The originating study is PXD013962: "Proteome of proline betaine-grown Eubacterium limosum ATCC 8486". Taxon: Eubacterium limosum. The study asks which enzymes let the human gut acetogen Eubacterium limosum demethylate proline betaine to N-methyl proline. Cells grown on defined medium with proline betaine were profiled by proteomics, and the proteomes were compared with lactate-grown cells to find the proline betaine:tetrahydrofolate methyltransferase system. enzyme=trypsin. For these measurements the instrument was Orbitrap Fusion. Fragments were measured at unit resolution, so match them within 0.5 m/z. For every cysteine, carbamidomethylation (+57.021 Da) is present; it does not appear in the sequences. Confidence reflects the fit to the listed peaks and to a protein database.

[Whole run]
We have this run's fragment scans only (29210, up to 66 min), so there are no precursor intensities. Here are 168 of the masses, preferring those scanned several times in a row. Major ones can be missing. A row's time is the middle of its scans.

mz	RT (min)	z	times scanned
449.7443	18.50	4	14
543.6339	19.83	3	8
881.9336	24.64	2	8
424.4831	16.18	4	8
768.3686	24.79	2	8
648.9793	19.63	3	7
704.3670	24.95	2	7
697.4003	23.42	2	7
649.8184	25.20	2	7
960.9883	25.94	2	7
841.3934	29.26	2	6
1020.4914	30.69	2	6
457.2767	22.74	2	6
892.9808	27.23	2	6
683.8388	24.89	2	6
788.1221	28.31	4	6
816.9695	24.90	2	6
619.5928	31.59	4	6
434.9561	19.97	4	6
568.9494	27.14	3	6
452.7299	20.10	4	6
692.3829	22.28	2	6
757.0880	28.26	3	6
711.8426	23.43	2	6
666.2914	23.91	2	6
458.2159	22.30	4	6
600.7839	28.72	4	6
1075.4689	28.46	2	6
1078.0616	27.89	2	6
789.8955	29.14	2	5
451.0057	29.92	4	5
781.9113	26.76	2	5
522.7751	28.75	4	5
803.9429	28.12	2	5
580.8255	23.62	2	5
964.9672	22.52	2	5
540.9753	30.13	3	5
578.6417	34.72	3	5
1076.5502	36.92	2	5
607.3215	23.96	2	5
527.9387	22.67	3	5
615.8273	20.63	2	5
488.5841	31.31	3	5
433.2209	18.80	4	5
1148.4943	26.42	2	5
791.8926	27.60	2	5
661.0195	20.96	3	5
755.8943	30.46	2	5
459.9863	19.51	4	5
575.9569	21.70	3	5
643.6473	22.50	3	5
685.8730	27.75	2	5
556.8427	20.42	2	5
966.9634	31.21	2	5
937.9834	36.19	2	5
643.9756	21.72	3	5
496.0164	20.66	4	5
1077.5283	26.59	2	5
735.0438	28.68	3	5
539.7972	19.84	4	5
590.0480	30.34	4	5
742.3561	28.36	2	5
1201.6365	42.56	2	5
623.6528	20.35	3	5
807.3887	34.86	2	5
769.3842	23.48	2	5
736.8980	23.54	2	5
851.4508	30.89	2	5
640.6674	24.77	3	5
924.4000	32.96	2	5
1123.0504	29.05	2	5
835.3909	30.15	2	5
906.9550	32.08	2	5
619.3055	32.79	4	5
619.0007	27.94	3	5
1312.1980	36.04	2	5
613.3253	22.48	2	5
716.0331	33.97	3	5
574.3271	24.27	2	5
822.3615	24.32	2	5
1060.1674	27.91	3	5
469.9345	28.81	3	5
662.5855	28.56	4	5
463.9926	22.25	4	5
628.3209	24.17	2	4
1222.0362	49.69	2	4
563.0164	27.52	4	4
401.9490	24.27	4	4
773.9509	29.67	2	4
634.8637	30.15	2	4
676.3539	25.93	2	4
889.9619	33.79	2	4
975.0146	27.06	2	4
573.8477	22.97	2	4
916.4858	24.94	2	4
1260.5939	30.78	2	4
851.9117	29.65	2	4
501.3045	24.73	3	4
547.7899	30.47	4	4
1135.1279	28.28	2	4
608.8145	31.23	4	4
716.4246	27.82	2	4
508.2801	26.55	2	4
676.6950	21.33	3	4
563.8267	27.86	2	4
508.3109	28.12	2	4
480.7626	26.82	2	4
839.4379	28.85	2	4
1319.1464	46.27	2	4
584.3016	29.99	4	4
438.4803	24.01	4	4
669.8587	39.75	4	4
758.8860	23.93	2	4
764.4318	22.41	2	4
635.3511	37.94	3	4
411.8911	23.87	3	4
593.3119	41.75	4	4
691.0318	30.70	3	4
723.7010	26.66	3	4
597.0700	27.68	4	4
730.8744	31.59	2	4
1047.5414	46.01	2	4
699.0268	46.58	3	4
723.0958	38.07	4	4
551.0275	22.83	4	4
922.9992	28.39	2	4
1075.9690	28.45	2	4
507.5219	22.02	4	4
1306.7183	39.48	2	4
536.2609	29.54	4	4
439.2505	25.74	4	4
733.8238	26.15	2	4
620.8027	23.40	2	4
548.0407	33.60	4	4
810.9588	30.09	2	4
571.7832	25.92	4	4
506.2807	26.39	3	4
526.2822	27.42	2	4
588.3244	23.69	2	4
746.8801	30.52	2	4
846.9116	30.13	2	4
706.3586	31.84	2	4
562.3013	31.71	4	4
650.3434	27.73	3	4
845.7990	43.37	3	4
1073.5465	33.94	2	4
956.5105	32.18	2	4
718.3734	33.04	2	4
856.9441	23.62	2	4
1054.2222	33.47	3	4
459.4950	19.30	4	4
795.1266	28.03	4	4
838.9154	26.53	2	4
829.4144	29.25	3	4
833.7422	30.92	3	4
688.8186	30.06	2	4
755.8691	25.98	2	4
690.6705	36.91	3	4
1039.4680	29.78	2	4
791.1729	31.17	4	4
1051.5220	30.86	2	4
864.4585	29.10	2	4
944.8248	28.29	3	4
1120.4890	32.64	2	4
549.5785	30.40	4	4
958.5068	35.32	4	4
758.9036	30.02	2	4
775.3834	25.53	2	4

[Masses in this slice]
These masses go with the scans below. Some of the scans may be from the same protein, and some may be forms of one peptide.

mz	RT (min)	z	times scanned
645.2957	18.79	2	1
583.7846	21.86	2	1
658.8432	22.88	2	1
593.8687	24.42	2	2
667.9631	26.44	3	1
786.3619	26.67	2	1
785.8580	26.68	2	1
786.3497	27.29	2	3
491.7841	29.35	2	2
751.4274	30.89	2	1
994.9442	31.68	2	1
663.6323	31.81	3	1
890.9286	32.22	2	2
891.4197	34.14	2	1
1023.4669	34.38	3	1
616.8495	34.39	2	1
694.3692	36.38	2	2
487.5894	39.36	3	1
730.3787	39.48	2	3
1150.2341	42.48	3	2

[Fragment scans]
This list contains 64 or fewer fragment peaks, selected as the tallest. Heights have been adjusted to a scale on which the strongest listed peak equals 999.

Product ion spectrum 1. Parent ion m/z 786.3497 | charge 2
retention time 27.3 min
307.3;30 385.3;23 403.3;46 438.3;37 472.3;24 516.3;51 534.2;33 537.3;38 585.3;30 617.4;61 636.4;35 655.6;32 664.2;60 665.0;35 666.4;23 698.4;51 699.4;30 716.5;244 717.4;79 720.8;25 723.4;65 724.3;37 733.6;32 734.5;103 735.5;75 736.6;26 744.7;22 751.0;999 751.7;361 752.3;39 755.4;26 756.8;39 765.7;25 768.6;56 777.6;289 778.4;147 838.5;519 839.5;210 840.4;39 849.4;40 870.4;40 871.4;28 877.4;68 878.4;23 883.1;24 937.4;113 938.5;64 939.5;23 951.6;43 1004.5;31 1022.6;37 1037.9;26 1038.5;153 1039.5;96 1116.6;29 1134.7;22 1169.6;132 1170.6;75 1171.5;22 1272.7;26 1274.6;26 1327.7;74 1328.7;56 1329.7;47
Interpretation: MIGTMTVN[+0.9840]GEVMCK
Certainty: secure, 99%
Protein: Argininosuccinate lyase (argH, A0AAC9W410)
Explained peaks:
| m/z | ion |
|---|---|
| 307.3 | y2 |
| 385.3 | b4-H2O |
| 403.3 | b4 |
| 438.3 | y3 |
| 516.3 | b5-H2O |
| 537.3 | y4 |
| 585.3 | y10^2 |
| 617.4 | b6-H2O |
| 666.4 | y5 |
| 716.5 | b7-H2O |
| 717.4 | b7-H2O iso1 |
| 723.4 | y6 |
| 724.3 | y6 iso1 |
| 734.5 | b7 |
| 777.6 | precursor-H2O^2 |
| 838.5 | y7 |
| 839.5 | y7 iso1 |
| 849.4 | b8 |
| 937.4 | y8 |
| 938.5 | y8 iso1 |
| 1038.5 | y9 |
| 1039.5 | y9 iso1 |
| 1116.6 | b11-H2O |
| 1169.6 | y10 |
| 1170.6 | y10 iso1 |
| 1327.7 | y12 |
| 1328.7 | y12 iso1 |

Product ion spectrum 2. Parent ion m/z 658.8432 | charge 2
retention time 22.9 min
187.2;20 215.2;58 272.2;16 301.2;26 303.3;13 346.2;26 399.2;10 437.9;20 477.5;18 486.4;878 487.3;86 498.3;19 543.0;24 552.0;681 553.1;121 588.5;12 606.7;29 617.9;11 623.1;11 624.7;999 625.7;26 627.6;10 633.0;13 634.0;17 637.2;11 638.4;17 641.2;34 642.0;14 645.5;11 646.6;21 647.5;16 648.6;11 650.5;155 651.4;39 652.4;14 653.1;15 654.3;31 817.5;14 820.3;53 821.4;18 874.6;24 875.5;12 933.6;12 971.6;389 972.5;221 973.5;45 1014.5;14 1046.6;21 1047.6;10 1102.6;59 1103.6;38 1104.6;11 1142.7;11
Interpretation: TIMPGYTHLQR
Certainty: secure, 99%
Protein: Argininosuccinate lyase (argH, A0AAC9W410)
Explained peaks:
| m/z | ion |
|---|---|
| 215.2 | b2 |
| 346.2 | b3 |
| 437.9 | y7^2 |
| 486.4 | y8^2 |
| 552.0 | y9^2 |
| 654.3 | y5 |
| 874.6 | y7 |
| 875.5 | y7 iso1 |
| 971.6 | y8 |
| 972.5 | y8 iso1 |
| 1014.5 | b9 |
| 1102.6 | y9 |
| 1103.6 | y9 iso1 |

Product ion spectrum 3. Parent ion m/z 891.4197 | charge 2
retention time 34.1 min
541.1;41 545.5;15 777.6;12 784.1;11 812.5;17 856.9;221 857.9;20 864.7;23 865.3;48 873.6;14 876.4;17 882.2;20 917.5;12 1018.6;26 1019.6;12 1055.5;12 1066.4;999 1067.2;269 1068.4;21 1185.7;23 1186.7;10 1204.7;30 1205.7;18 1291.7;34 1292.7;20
Interpretation: SAAGGFSN[+0.9840]ATDAADWLVK
Certainty: probable, 85%
Protein: Argininosuccinate lyase (argH, A0AAC9W410)
Explained peaks:
| m/z | ion |
|---|---|
| 865.3 | b10 |
| 917.5 | y8 |
| 1018.6 | y9 |
| 1019.6 | y9 iso1 |
| 1204.7 | y11 |
| 1205.7 | y11 iso1 |
| 1291.7 | y12 |
| 1292.7 | y12 iso1 |

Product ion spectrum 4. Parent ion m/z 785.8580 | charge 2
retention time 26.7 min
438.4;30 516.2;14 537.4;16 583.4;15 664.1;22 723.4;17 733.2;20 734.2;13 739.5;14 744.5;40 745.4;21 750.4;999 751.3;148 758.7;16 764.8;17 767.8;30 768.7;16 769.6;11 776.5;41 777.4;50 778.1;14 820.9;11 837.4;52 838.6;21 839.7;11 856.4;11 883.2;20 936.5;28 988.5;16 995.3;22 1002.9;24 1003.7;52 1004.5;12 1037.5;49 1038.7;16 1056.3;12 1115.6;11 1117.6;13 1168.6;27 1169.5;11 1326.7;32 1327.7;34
Interpretation: MIGTMTVNGEVMCK
Certainty: probable, 90%
Protein: Argininosuccinate lyase (argH, A0AAC9W410)
Explained peaks:
| m/z | ion |
|---|---|
| 438.4 | y3 |
| 664.1 | y12^2 |
| 723.4 | y6 |
| 837.4 | y7 |
| 838.6 | y7 iso1 |
| 936.5 | y8 |
| 1037.5 | y9 |
| 1038.7 | y9 iso1 |
| 1168.6 | y10 |
| 1169.5 | y10 iso1 |
| 1326.7 | y12 |

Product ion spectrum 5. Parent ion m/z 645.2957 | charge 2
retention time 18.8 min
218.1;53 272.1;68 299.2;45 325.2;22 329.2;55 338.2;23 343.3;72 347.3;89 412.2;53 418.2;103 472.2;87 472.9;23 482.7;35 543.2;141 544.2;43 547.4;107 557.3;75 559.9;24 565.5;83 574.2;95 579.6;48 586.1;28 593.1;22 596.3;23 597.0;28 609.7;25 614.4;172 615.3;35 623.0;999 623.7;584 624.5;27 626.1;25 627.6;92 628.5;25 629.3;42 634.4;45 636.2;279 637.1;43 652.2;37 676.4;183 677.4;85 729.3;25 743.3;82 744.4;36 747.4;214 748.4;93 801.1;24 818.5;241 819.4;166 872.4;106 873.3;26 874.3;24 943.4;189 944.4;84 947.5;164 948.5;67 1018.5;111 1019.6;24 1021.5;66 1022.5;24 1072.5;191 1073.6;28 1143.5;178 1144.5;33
Interpretation: AAEAEAAEEAEAK
Certainty: secure, 99%
Protein: BCCT family transporter (B2M23_08005, A0AAC9W2T5)
Explained peaks:
| m/z | ion |
|---|---|
| 218.1 | y2 |
| 272.1 | b3 |
| 325.2 | b4-H2O |
| 329.2 | y3-H2O |
| 343.3 | b4 |
| 347.3 | y3 |
| 418.2 | y4 |
| 472.2 | b5 |
| 543.2 | b6 |
| 544.2 | b6 iso1 |
| 547.4 | y5 |
| 565.5 | y11-H2O^2 |
| 574.2 | y11^2 |
| 596.3 | b7-H2O |
| 614.4 | b7 |
| 615.3 | b7 iso1 |
| 636.2 | precursor-H2O^2 |
| 676.4 | y6 |
| 677.4 | y6 iso1 |
| 729.3 | y7-H2O |
| 743.3 | b8 |
| 744.4 | b8 iso1 |
| 747.4 | y7 |
| 748.4 | y7 iso1 |
| 818.5 | y8 |
| 872.4 | b9 |
| 873.3 | b9 iso1 |
| 943.4 | b10 |
| 944.4 | b10 iso1 |
| 947.5 | y9 |
| 948.5 | y9 iso1 |
| 1018.5 | y10 |
| 1019.6 | y10 iso1 |
| 1072.5 | b11 |
| 1073.6 | b11 iso1 |
| 1143.5 | b12 |
| 1144.5 | b12 iso1 |

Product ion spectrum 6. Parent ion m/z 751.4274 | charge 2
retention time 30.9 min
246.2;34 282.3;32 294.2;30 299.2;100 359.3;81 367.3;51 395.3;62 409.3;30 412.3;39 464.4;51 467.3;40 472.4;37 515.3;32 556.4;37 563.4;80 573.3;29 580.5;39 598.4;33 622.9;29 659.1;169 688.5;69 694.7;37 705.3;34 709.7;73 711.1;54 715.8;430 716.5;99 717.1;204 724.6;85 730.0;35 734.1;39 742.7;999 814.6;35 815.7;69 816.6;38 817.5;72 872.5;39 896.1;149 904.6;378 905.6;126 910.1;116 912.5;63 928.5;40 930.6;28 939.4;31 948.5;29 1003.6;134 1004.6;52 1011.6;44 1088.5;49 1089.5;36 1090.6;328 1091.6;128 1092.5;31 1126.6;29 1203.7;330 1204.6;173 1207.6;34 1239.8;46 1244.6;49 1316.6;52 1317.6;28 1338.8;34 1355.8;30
Interpretation: QGIISVSESELIVK
Certainty: secure, 99%
Protein: Argininosuccinate lyase (argH, A0AAC9W410)
Explained peaks:
| m/z | ion |
|---|---|
| 246.2 | y2 |
| 282.3 | b3-NH3 |
| 299.2 | b3 |
| 359.3 | y3 |
| 395.3 | b4-NH3 |
| 409.3 | y7^2 |
| 412.3 | b4 |
| 472.4 | y4 |
| 580.5 | b6-H2O |
| 598.4 | b6 |
| 659.1 | y12^2 |
| 688.5 | y6 |
| 742.7 | precursor-H2O^2 |
| 817.5 | y7 |
| 904.6 | y8 |
| 905.6 | y8 iso1 |
| 1003.6 | y9 |
| 1004.6 | y9 iso1 |
| 1090.6 | y10 |
| 1091.6 | y10 iso1 |
| 1126.6 | b11-NH3 |
| 1203.7 | y11 |
| 1204.6 | y11 iso1 |
| 1239.8 | b12-NH3 |
| 1338.8 | b13-NH3 |

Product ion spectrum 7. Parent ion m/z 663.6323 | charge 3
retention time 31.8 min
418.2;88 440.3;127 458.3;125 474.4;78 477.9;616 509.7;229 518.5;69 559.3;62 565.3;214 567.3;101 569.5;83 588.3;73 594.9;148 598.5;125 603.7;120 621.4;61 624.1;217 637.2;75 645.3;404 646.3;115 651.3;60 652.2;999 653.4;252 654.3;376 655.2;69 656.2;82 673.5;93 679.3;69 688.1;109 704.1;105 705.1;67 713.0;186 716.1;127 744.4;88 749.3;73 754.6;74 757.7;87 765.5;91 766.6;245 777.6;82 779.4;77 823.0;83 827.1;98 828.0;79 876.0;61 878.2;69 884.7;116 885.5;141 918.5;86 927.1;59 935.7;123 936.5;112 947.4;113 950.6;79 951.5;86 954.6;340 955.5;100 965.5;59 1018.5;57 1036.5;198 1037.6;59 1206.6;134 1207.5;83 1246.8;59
Interpretation: GTDALTDDFNSSISFDQR
Certainty: probable, 90%
Protein: Argininosuccinate lyase (argH, A0AAC9W410)
Explained peaks:
| m/z | ion |
|---|---|
| 418.2 | y3 |
| 440.3 | b5-H2O |
| 458.3 | b5 |
| 559.3 | b6 |
| 565.3 | y4 |
| 569.5 | b11^2 |
| 652.2 | y5 |
| 656.2 | b7-H2O |
| 713.0 | b14^2 |
| 716.1 | y12^2 |
| 765.5 | y6 |
| 766.6 | y13^2 |
| 777.6 | b15-H2O^2 |
| 823.0 | y14^2 |
| 1206.6 | b12-H2O |
| 1207.5 | b12-H2O iso1 |

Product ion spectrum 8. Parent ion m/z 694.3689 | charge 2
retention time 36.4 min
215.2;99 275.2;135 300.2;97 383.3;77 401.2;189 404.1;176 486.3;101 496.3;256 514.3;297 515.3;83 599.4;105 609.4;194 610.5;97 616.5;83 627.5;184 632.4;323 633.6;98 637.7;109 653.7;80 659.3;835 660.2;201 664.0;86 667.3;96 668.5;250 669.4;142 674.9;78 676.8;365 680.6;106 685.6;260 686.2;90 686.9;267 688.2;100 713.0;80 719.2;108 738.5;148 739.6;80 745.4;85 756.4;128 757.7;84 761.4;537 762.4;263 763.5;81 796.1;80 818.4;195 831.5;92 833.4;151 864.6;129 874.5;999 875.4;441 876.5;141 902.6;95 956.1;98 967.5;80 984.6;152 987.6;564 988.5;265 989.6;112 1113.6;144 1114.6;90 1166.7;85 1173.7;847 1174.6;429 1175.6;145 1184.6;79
Interpretation: TLGEILEDIEAGK
Certainty: secure, 99%
Protein: Argininosuccinate lyase (argH, A0AAC9W410)
Explained peaks:
| m/z | ion |
|---|---|
| 215.2 | b2 |
| 275.2 | y3 |
| 383.3 | b4-H2O |
| 401.2 | b4 |
| 486.3 | a5 |
| 496.3 | b5-H2O |
| 514.3 | b5 |
| 515.3 | b5 iso1 |
| 599.4 | a6 |
| 609.4 | b6-H2O |
| 610.5 | b6-H2O iso1 |
| 627.5 | b6 |
| 632.4 | y6 |
| 633.6 | y6 iso1 |
| 685.6 | precursor-H2O^2 |
| 738.5 | b7-H2O |
| 739.6 | b7-H2O iso1 |
| 756.4 | b7 |
| 761.4 | y7 |
| 762.4 | y7 iso1 |
| 874.5 | y8 |
| 875.4 | y8 iso1 |
| 984.6 | b9 |
| 987.6 | y9 |
| 988.5 | y9 iso1 |
| 1113.6 | b10 |
| 1114.6 | b10 iso1 |
| 1166.7 | b11-H2O |
| 1173.7 | y11 |
| 1174.6 | y11 iso1 |
| 1184.6 | b11 |

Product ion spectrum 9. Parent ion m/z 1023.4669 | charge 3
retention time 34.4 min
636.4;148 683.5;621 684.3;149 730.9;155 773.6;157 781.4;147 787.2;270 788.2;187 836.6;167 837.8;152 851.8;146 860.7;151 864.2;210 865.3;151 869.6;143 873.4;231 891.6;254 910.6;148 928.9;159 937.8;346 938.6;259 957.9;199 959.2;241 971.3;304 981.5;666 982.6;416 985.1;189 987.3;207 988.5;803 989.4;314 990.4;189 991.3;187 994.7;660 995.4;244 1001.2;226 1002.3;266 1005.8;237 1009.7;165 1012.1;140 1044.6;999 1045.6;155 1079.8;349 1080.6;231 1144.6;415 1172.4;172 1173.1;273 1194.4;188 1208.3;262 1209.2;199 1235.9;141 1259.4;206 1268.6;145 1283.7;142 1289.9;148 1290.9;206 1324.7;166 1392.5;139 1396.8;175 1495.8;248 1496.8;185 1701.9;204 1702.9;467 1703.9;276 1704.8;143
Interpretation: no confident match

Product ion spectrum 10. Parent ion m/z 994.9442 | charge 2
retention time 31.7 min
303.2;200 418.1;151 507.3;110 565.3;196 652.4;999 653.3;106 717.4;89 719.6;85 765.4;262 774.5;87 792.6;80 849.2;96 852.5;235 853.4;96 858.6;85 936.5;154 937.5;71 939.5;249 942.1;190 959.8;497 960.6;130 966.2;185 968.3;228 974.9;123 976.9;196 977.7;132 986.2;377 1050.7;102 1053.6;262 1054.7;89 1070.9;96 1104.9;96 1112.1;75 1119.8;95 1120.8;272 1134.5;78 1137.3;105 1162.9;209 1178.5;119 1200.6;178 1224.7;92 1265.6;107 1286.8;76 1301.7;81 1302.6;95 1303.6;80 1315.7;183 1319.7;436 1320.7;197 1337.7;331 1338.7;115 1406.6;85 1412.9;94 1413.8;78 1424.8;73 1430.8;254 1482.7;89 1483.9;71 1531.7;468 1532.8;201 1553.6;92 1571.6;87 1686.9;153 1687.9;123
Same neutral mass as scan 7, in a different charge state and at about the same time. Shared peaks include that scan's y4, y5 and y6.
Interpretation: GTDALTDDFNSSISFDQR
Certainty: secure, 99%
Protein: Argininosuccinate lyase (argH, A0AAC9W410)
Explained peaks:
| m/z | ion |
|---|---|
| 303.2 | y2 |
| 565.3 | y4 |
| 652.4 | y5 |
| 653.3 | y5 iso1 |
| 765.4 | y6 |
| 852.5 | y7 |
| 853.4 | y7 iso1 |
| 858.6 | y15^2 |
| 936.5 | b9 |
| 937.5 | b9 iso1 |
| 939.5 | y8 |
| 986.2 | precursor-H2O^2 |
| 1053.6 | y9 |
| 1054.7 | y9 iso1 |
| 1200.6 | y10 |
| 1224.7 | b12 |
| 1315.7 | y11 |
| 1319.7 | b13-H2O |
| 1320.7 | b13-H2O iso1 |
| 1337.7 | b13 |
| 1338.7 | b13 iso1 |
| 1406.6 | b14-H2O |
| 1424.8 | b14 |
| 1430.8 | y12 |
| 1531.7 | y13 |
| 1532.8 | y13 iso1 |
| 1686.9 | b16 |
| 1687.9 | b16 iso1 |

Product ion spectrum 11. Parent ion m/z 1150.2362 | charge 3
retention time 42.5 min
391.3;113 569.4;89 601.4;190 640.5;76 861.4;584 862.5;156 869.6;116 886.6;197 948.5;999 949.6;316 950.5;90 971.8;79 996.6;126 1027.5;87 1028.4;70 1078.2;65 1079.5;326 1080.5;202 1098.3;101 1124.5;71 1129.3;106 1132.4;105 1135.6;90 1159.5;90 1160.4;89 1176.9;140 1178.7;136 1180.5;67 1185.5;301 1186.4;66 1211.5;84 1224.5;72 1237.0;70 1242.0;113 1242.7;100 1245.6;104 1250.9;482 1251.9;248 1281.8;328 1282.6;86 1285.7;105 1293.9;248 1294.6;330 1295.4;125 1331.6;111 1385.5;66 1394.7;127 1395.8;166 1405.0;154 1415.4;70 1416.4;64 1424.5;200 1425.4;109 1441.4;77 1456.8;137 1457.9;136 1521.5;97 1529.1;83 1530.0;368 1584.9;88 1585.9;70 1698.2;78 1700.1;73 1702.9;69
Interpretation: unknown

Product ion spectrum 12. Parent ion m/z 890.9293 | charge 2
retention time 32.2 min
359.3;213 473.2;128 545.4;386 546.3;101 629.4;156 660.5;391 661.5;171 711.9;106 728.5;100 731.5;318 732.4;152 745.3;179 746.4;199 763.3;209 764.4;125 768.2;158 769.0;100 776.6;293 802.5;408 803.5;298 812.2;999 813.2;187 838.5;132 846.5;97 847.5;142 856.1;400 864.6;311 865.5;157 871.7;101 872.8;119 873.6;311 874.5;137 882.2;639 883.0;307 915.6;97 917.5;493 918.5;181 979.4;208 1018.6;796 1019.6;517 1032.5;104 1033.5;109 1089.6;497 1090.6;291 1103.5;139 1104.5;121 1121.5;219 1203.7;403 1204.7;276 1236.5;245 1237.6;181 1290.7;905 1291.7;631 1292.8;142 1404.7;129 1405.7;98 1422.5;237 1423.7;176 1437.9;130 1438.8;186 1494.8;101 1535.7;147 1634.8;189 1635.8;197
Interpretation: SAAGGFSNATDAADWLVK
Certainty: secure, 99%
Protein: Argininosuccinate lyase (argH, A0AAC9W410)
Explained peaks:
| m/z | ion |
|---|---|
| 359.3 | y3 |
| 473.2 | b6-H2O |
| 545.4 | y4 |
| 546.3 | y4 iso1 |
| 660.5 | y5 |
| 661.5 | y5 iso1 |
| 731.5 | y6 |
| 732.4 | y6 iso1 |
| 746.4 | b9-NH3 |
| 763.3 | b9 |
| 764.4 | b9 iso1 |
| 776.6 | y15^2 |
| 802.5 | y7 |
| 812.2 | y16^2 |
| 846.5 | b10-H2O |
| 847.5 | y17^2 or b10-NH3 |
| 882.2 | precursor-H2O^2 |
| 917.5 | y8 |
| 918.5 | y8 iso1 |
| 979.4 | b11 |
| 1018.6 | y9 |
| 1019.6 | y9 iso1 |
| 1032.5 | b12-H2O |
| 1033.5 | b12-NH3 |
| 1089.6 | y10 |
| 1090.6 | y10 iso1 |
| 1103.5 | b13-H2O |
| 1121.5 | b13 |
| 1203.7 | y11 |
| 1204.7 | y11 iso1 |
| 1236.5 | b14 |
| 1237.6 | b14 iso1 |
| 1290.7 | y12 |
| 1291.7 | y12 iso1 |
| 1422.5 | b15 |
| 1423.7 | b15 iso1 |
| 1437.9 | y13 |
| 1494.8 | y14 |
| 1535.7 | b16 |
| 1634.8 | b17 |
| 1635.8 | b17 iso1 |

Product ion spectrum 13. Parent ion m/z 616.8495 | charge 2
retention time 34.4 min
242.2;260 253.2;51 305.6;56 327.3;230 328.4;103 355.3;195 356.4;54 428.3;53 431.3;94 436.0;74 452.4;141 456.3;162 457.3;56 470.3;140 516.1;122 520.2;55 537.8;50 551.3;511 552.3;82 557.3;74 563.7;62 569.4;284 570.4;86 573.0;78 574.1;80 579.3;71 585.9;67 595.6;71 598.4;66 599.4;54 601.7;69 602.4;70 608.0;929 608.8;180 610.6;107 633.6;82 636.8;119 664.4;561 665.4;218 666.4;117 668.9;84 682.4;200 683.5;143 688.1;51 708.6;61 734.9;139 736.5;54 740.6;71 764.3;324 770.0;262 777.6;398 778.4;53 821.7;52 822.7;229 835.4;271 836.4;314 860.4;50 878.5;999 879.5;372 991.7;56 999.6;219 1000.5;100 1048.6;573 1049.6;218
Interpretation: ALGLTLLDMASK
Certainty: secure, 99%
Protein: Argininosuccinate lyase (argH, A0AAC9W410)
Explained peaks:
| m/z | ion |
|---|---|
| 242.2 | b3 |
| 327.3 | a4 |
| 355.3 | b4 |
| 356.4 | b4 iso1 |
| 428.3 | a5 |
| 456.3 | b5 |
| 457.3 | b5 iso1 |
| 551.3 | y5 |
| 552.3 | y5 iso1 |
| 569.4 | b6 |
| 570.4 | b6 iso1 |
| 608.0 | precursor-H2O^2 |
| 664.4 | y6 |
| 665.4 | y6 iso1 |
| 682.4 | b7 |
| 777.6 | y7 |
| 778.4 | y7 iso1 |
| 878.5 | y8 |
| 879.5 | y8 iso1 |
| 991.7 | y9 |
| 999.6 | b10 |
| 1000.5 | b10 iso1 |
| 1048.6 | y10 |
| 1049.6 | y10 iso1 |

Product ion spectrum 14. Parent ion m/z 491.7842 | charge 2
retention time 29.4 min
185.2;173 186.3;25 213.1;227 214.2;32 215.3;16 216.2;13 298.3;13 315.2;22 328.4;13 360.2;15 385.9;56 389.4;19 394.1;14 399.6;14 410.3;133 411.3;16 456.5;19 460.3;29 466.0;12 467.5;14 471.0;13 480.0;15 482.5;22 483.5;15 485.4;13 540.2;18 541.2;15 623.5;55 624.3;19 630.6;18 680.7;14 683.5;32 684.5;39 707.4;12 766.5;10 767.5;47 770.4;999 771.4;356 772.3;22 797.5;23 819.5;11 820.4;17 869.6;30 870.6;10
Interpretation: LVFYALEK
Certainty: secure, 99%
Protein: Argininosuccinate lyase (argH, A0AAC9W410)
Explained peaks:
| m/z | ion |
|---|---|
| 185.2 | a2 |
| 213.1 | b2 |
| 385.9 | y6^2 |
| 460.3 | y4 |
| 623.5 | y5 |
| 624.3 | y5 iso1 |
| 770.4 | y6 |
| 771.4 | y6 iso1 |
| 869.6 | y7 |
| 870.6 | y7 iso1 |

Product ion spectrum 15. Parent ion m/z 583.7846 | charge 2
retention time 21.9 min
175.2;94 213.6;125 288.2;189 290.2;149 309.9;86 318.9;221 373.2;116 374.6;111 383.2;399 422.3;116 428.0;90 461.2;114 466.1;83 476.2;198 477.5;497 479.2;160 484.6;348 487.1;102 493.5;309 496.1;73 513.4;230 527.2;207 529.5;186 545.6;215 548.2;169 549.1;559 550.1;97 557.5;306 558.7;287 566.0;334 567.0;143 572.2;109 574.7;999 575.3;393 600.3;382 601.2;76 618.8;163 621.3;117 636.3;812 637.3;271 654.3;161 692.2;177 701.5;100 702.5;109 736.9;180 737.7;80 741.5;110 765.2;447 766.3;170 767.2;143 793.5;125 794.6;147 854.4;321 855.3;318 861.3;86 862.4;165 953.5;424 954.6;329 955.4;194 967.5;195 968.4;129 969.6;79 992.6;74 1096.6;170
Interpretation: GTFCTSPQIR
Certainty: secure, 99%
Protein: Aquaporin (B2M23_17150, A0AAC9QZ46)
Explained peaks:
| m/z | ion |
|---|---|
| 175.2 | y1 |
| 288.2 | y2 or b3-H2O |
| 466.1 | b4 |
| 513.4 | y4 |
| 574.7 | precursor-H2O^2 |
| 600.3 | y5 |
| 601.2 | y5 iso1 |
| 636.3 | b6-H2O |
| 637.3 | b6-H2O iso1 |
| 654.3 | b6 |
| 701.5 | y6 |
| 861.3 | y7 or b8-H2O |
| 862.4 | b8-NH3 |
| 992.6 | b9 |

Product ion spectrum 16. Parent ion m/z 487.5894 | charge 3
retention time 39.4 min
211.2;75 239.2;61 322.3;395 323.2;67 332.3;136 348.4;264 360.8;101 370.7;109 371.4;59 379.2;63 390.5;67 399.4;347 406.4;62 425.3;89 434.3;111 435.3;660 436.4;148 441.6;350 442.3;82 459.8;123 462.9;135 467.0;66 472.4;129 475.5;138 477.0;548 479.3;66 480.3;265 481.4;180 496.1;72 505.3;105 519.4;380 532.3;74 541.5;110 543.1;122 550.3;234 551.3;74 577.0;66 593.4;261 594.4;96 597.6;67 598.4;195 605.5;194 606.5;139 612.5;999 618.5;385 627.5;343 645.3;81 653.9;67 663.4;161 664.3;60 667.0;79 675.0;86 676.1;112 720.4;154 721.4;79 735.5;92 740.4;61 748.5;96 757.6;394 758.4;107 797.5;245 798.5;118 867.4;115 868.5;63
Interpretation: TYGDLLGFLTTMK via the M+1 peak
Certainty: secure, 99%
Protein: Argininosuccinate lyase (argH, A0AAC9W410)
Explained peaks:
| m/z | ion |
|---|---|
| 322.3 | b3 |
| 332.3 | b6^2 |
| 360.8 | b7^2 |
| 370.7 | y6^2 |
| 379.2 | y3 |
| 399.4 | y7^2 |
| 425.3 | b8-H2O^2 |
| 434.3 | b8^2 |
| 480.3 | y4 |
| 541.5 | b10^2 |
| 550.3 | b5 |
| 551.3 | b5 iso1 |
| 593.4 | y5 |
| 594.4 | y5 iso1 |
| 598.4 | y11^2 |
| 645.3 | b6-H2O |
| 663.4 | b6 |
| 664.3 | b6 iso1 |
| 720.4 | b7 |
| 721.4 | b7 iso1 |
| 740.4 | y6 |
| 797.5 | y7 |
| 798.5 | y7 iso1 |
| 867.4 | b8 |
| 868.5 | b8 iso1 |

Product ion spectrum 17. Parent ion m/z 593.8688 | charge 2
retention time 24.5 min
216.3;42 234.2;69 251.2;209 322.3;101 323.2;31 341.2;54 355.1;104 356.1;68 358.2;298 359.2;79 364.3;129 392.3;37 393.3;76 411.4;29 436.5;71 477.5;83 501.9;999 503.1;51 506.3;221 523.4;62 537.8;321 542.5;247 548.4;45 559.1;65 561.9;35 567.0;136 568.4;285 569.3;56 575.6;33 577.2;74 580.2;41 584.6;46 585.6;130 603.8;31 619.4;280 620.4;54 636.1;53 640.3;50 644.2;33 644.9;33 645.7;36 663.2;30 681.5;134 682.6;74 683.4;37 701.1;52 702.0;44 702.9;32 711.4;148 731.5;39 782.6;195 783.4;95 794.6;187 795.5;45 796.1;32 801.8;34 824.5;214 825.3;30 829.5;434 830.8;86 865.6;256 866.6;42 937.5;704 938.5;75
Interpretation: IAHAILPIPNK
Certainty: secure, 99%
Protein: Aquaporin (B2M23_17150, A0AAC9QZ46)
Explained peaks:
| m/z | ion |
|---|---|
| 322.3 | b3 |
| 358.2 | y3 |
| 359.2 | y3 iso1 |
| 393.3 | b4 |
| 501.9 | y9^2 |
| 506.3 | b5 |
| 537.8 | y10^2 |
| 568.4 | y5 |
| 569.3 | y5 iso1 |
| 619.4 | b6 |
| 620.4 | b6 iso1 |
| 681.5 | y6 |
| 682.6 | y6 iso1 |
| 794.6 | y7 |
| 795.5 | y7 iso1 |
| 829.5 | b8 |
| 865.6 | y8 |
| 866.6 | y8 iso1 |

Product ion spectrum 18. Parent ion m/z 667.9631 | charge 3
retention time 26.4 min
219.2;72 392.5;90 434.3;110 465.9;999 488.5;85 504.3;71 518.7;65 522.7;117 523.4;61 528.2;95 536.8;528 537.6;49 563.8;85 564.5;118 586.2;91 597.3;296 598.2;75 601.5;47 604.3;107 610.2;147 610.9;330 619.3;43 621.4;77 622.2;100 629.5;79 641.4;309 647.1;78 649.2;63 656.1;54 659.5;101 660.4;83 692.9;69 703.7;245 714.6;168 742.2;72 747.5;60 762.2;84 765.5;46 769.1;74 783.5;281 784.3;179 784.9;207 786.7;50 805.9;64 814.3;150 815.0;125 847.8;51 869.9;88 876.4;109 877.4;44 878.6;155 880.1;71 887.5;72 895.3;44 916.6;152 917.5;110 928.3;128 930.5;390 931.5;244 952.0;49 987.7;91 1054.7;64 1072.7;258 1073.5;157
Interpretation: DMQEDKEPVFDAYDTAK
Certainty: secure, 99%
Protein: Argininosuccinate lyase (argH, A0AAC9W410)
Explained peaks:
| m/z | ion |
|---|---|
| 219.2 | a2 |
| 392.5 | y7^2 |
| 434.3 | y4 |
| 465.9 | y8^2 |
| 504.3 | b4 |
| 536.8 | b9^2 |
| 563.8 | y10^2 |
| 586.2 | y15^3 |
| 597.3 | y5 |
| 598.2 | y5 iso1 |
| 610.2 | b10^2 |
| 703.7 | b12^2 |
| 783.5 | y7 |
| 784.3 | y7 iso1 |
| 784.9 | b13^2 |
| 814.3 | y14^2 |
| 876.4 | b7 |
| 877.4 | b7 iso1 |
| 878.6 | y15^2 |
| 928.3 | b16^2 |
| 930.5 | y8 |
| 931.5 | y8 iso1 |
| 1072.7 | b9 |
| 1073.5 | b9 iso1 |

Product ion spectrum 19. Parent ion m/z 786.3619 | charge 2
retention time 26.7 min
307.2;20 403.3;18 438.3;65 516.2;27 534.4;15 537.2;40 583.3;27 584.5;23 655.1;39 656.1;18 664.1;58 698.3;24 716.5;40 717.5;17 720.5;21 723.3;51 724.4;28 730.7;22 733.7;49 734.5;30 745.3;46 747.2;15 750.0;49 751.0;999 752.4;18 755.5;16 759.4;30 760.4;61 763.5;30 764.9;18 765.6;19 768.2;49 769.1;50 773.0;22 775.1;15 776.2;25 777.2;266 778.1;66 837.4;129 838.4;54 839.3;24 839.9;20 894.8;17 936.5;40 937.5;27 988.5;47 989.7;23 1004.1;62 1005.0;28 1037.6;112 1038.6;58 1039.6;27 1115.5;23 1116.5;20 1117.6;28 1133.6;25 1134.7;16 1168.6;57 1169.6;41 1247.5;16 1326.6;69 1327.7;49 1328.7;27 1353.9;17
Interpretation: MIGTMTVNGEVMCK via the M+1 peak
Certainty: secure, 99%
Protein: Argininosuccinate lyase (argH, A0AAC9W410)
Explained peaks:
| m/z | ion |
|---|---|
| 307.2 | y2 |
| 438.3 | y3 |
| 516.2 | b5-H2O |
| 537.2 | y4 |
| 716.5 | b7-H2O |
| 717.5 | b7-H2O iso1 |
| 720.5 | y13^2 |
| 723.3 | y6 |
| 724.4 | y6 iso1 |
| 777.2 | precursor-H2O^2 |
| 837.4 | y7 |
| 838.4 | y7 iso1 |
| 936.5 | y8 |
| 937.5 | y8 iso1 |
| 1037.6 | y9 |
| 1038.6 | y9 iso1 |
| 1115.5 | b11-H2O |
| 1133.6 | b11 |
| 1134.7 | b11 iso1 |
| 1168.6 | y10 |
| 1169.6 | y10 iso1 |
| 1247.5 | b12-NH3 |
| 1326.6 | y12 |
| 1327.7 | y12 iso1 |

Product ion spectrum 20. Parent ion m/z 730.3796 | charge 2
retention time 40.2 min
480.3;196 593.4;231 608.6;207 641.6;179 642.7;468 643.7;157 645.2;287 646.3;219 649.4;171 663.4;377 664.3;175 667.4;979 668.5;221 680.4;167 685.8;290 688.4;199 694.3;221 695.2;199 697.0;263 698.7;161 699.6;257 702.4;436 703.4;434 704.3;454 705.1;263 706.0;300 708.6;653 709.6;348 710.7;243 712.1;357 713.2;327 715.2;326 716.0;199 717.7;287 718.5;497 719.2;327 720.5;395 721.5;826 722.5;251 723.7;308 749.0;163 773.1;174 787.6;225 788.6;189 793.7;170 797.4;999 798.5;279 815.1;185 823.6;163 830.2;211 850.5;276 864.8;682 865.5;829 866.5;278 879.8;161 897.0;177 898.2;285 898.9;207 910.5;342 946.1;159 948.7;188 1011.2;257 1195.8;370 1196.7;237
Interpretation: TYGDLLGFLTTMK
Certainty: secure, 99%
Protein: Argininosuccinate lyase (argH, A0AAC9W410)
Explained peaks:
| m/z | ion |
|---|---|
| 480.3 | y4 |
| 593.4 | y5 |
| 663.4 | b6 |
| 664.3 | b6 iso1 |
| 720.5 | b7 |
| 721.5 | precursor-H2O^2 |
| 797.4 | y7 |
| 798.5 | y7 iso1 |
| 910.5 | y8 |
| 1195.8 | y11 |
| 1196.7 | y11 iso1 |

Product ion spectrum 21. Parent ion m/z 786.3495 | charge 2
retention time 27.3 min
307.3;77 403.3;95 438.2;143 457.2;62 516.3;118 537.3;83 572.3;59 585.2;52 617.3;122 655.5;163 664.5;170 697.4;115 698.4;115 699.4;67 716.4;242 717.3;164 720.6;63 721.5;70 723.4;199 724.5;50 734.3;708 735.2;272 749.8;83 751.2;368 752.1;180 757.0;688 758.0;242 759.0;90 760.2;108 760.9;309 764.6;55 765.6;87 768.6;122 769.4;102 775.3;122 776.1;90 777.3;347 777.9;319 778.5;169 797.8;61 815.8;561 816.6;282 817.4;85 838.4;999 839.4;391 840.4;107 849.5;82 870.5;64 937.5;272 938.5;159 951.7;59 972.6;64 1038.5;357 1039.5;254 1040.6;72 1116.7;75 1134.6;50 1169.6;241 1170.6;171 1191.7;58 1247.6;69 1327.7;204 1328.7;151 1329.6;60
The same precursor as scan 1 and at about the same time. The peaks in common include that scan's y4, y6, y7, y8, y9, y10, y10^2 and y12.
Interpretation: MIGTMTVN[+0.9840]GEVMCK
Certainty: secure, 99%
Protein: Argininosuccinate lyase (argH, A0AAC9W410)
Explained peaks:
| m/z | ion |
|---|---|
| 307.3 | y2 |
| 403.3 | b4 |
| 438.2 | y3 |
| 516.3 | b5-H2O |
| 537.3 | y4 |
| 585.2 | y10^2 |
| 617.3 | b6-H2O |
| 655.5 | y12-H2O^2 |
| 664.5 | y12^2 |
| 716.4 | b7-H2O |
| 723.4 | y6 |
| 724.5 | y6 iso1 |
| 734.3 | b7 |
| 735.2 | b7 iso1 |
| 777.3 | precursor-H2O^2 |
| 838.4 | y7 |
| 839.4 | y7 iso1 |
| 849.5 | b8 |
| 937.5 | y8 |
| 938.5 | y8 iso1 |
| 1038.5 | y9 |
| 1039.5 | y9 iso1 |
| 1116.7 | b11-H2O |
| 1134.6 | b11 |
| 1169.6 | y10 |
| 1170.6 | y10 iso1 |
| 1247.6 | b12-H2O |
| 1327.7 | y12 |
| 1328.7 | y12 iso1 |

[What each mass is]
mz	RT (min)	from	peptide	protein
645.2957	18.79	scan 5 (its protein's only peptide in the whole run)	AAEAEAAEEAEAK	BCCT family transporter (A0AAC9W2T5) (rests on one peptide)
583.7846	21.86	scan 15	GTFCTSPQIR	Aquaporin (A0AAC9QZ46)
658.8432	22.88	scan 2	TIMPGYTHLQR	argH
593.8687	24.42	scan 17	IAHAILPIPNK	Aquaporin (A0AAC9QZ46)
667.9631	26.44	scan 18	DMQEDKEPVFDAYDTAK	argH
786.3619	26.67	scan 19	MIGTMTVNGEVMCK via the M+1 peak	argH
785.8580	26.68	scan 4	MIGTMTVNGEVMCK	argH
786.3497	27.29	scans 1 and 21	MIGTMTVN[+0.9840]GEVMCK	argH
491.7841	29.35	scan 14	LVFYALEK	argH
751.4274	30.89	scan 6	QGIISVSESELIVK	argH
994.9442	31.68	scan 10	GTDALTDDFNSSISFDQR	argH
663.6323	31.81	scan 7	GTDALTDDFNSSISFDQR	argH
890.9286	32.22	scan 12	SAAGGFSNATDAADWLVK	argH
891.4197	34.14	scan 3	SAAGGFSN[+0.9840]ATDAADWLVK	argH
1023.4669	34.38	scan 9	unlabelled	-
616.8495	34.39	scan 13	ALGLTLLDMASK	argH
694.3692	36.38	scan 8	TLGEILEDIEAGK	argH
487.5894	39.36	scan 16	TYGDLLGFLTTMK via the M+1 peak	argH
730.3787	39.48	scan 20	TYGDLLGFLTTMK	argH
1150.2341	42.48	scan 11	unlabelled	-

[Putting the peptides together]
- Scans 1, 2, 3, 4, 6, 7, 8, 10, 12, 13, 14, 16, 18, 19, 20 and 21: 10 peptides of Argininosuccinate lyase (argH, A0AAC9W410). These scans cover residues 12-29, 48-74, 134-145, 149-159, 299-311, 320-336, 345-376 and 391-398 of its 459 residues.
- Scans 15 and 17: 2 peptides of Aquaporin (B2M23_17150, A0AAC9QZ46). These scans cover residues 119-128 and 198-208 of its 240 residues.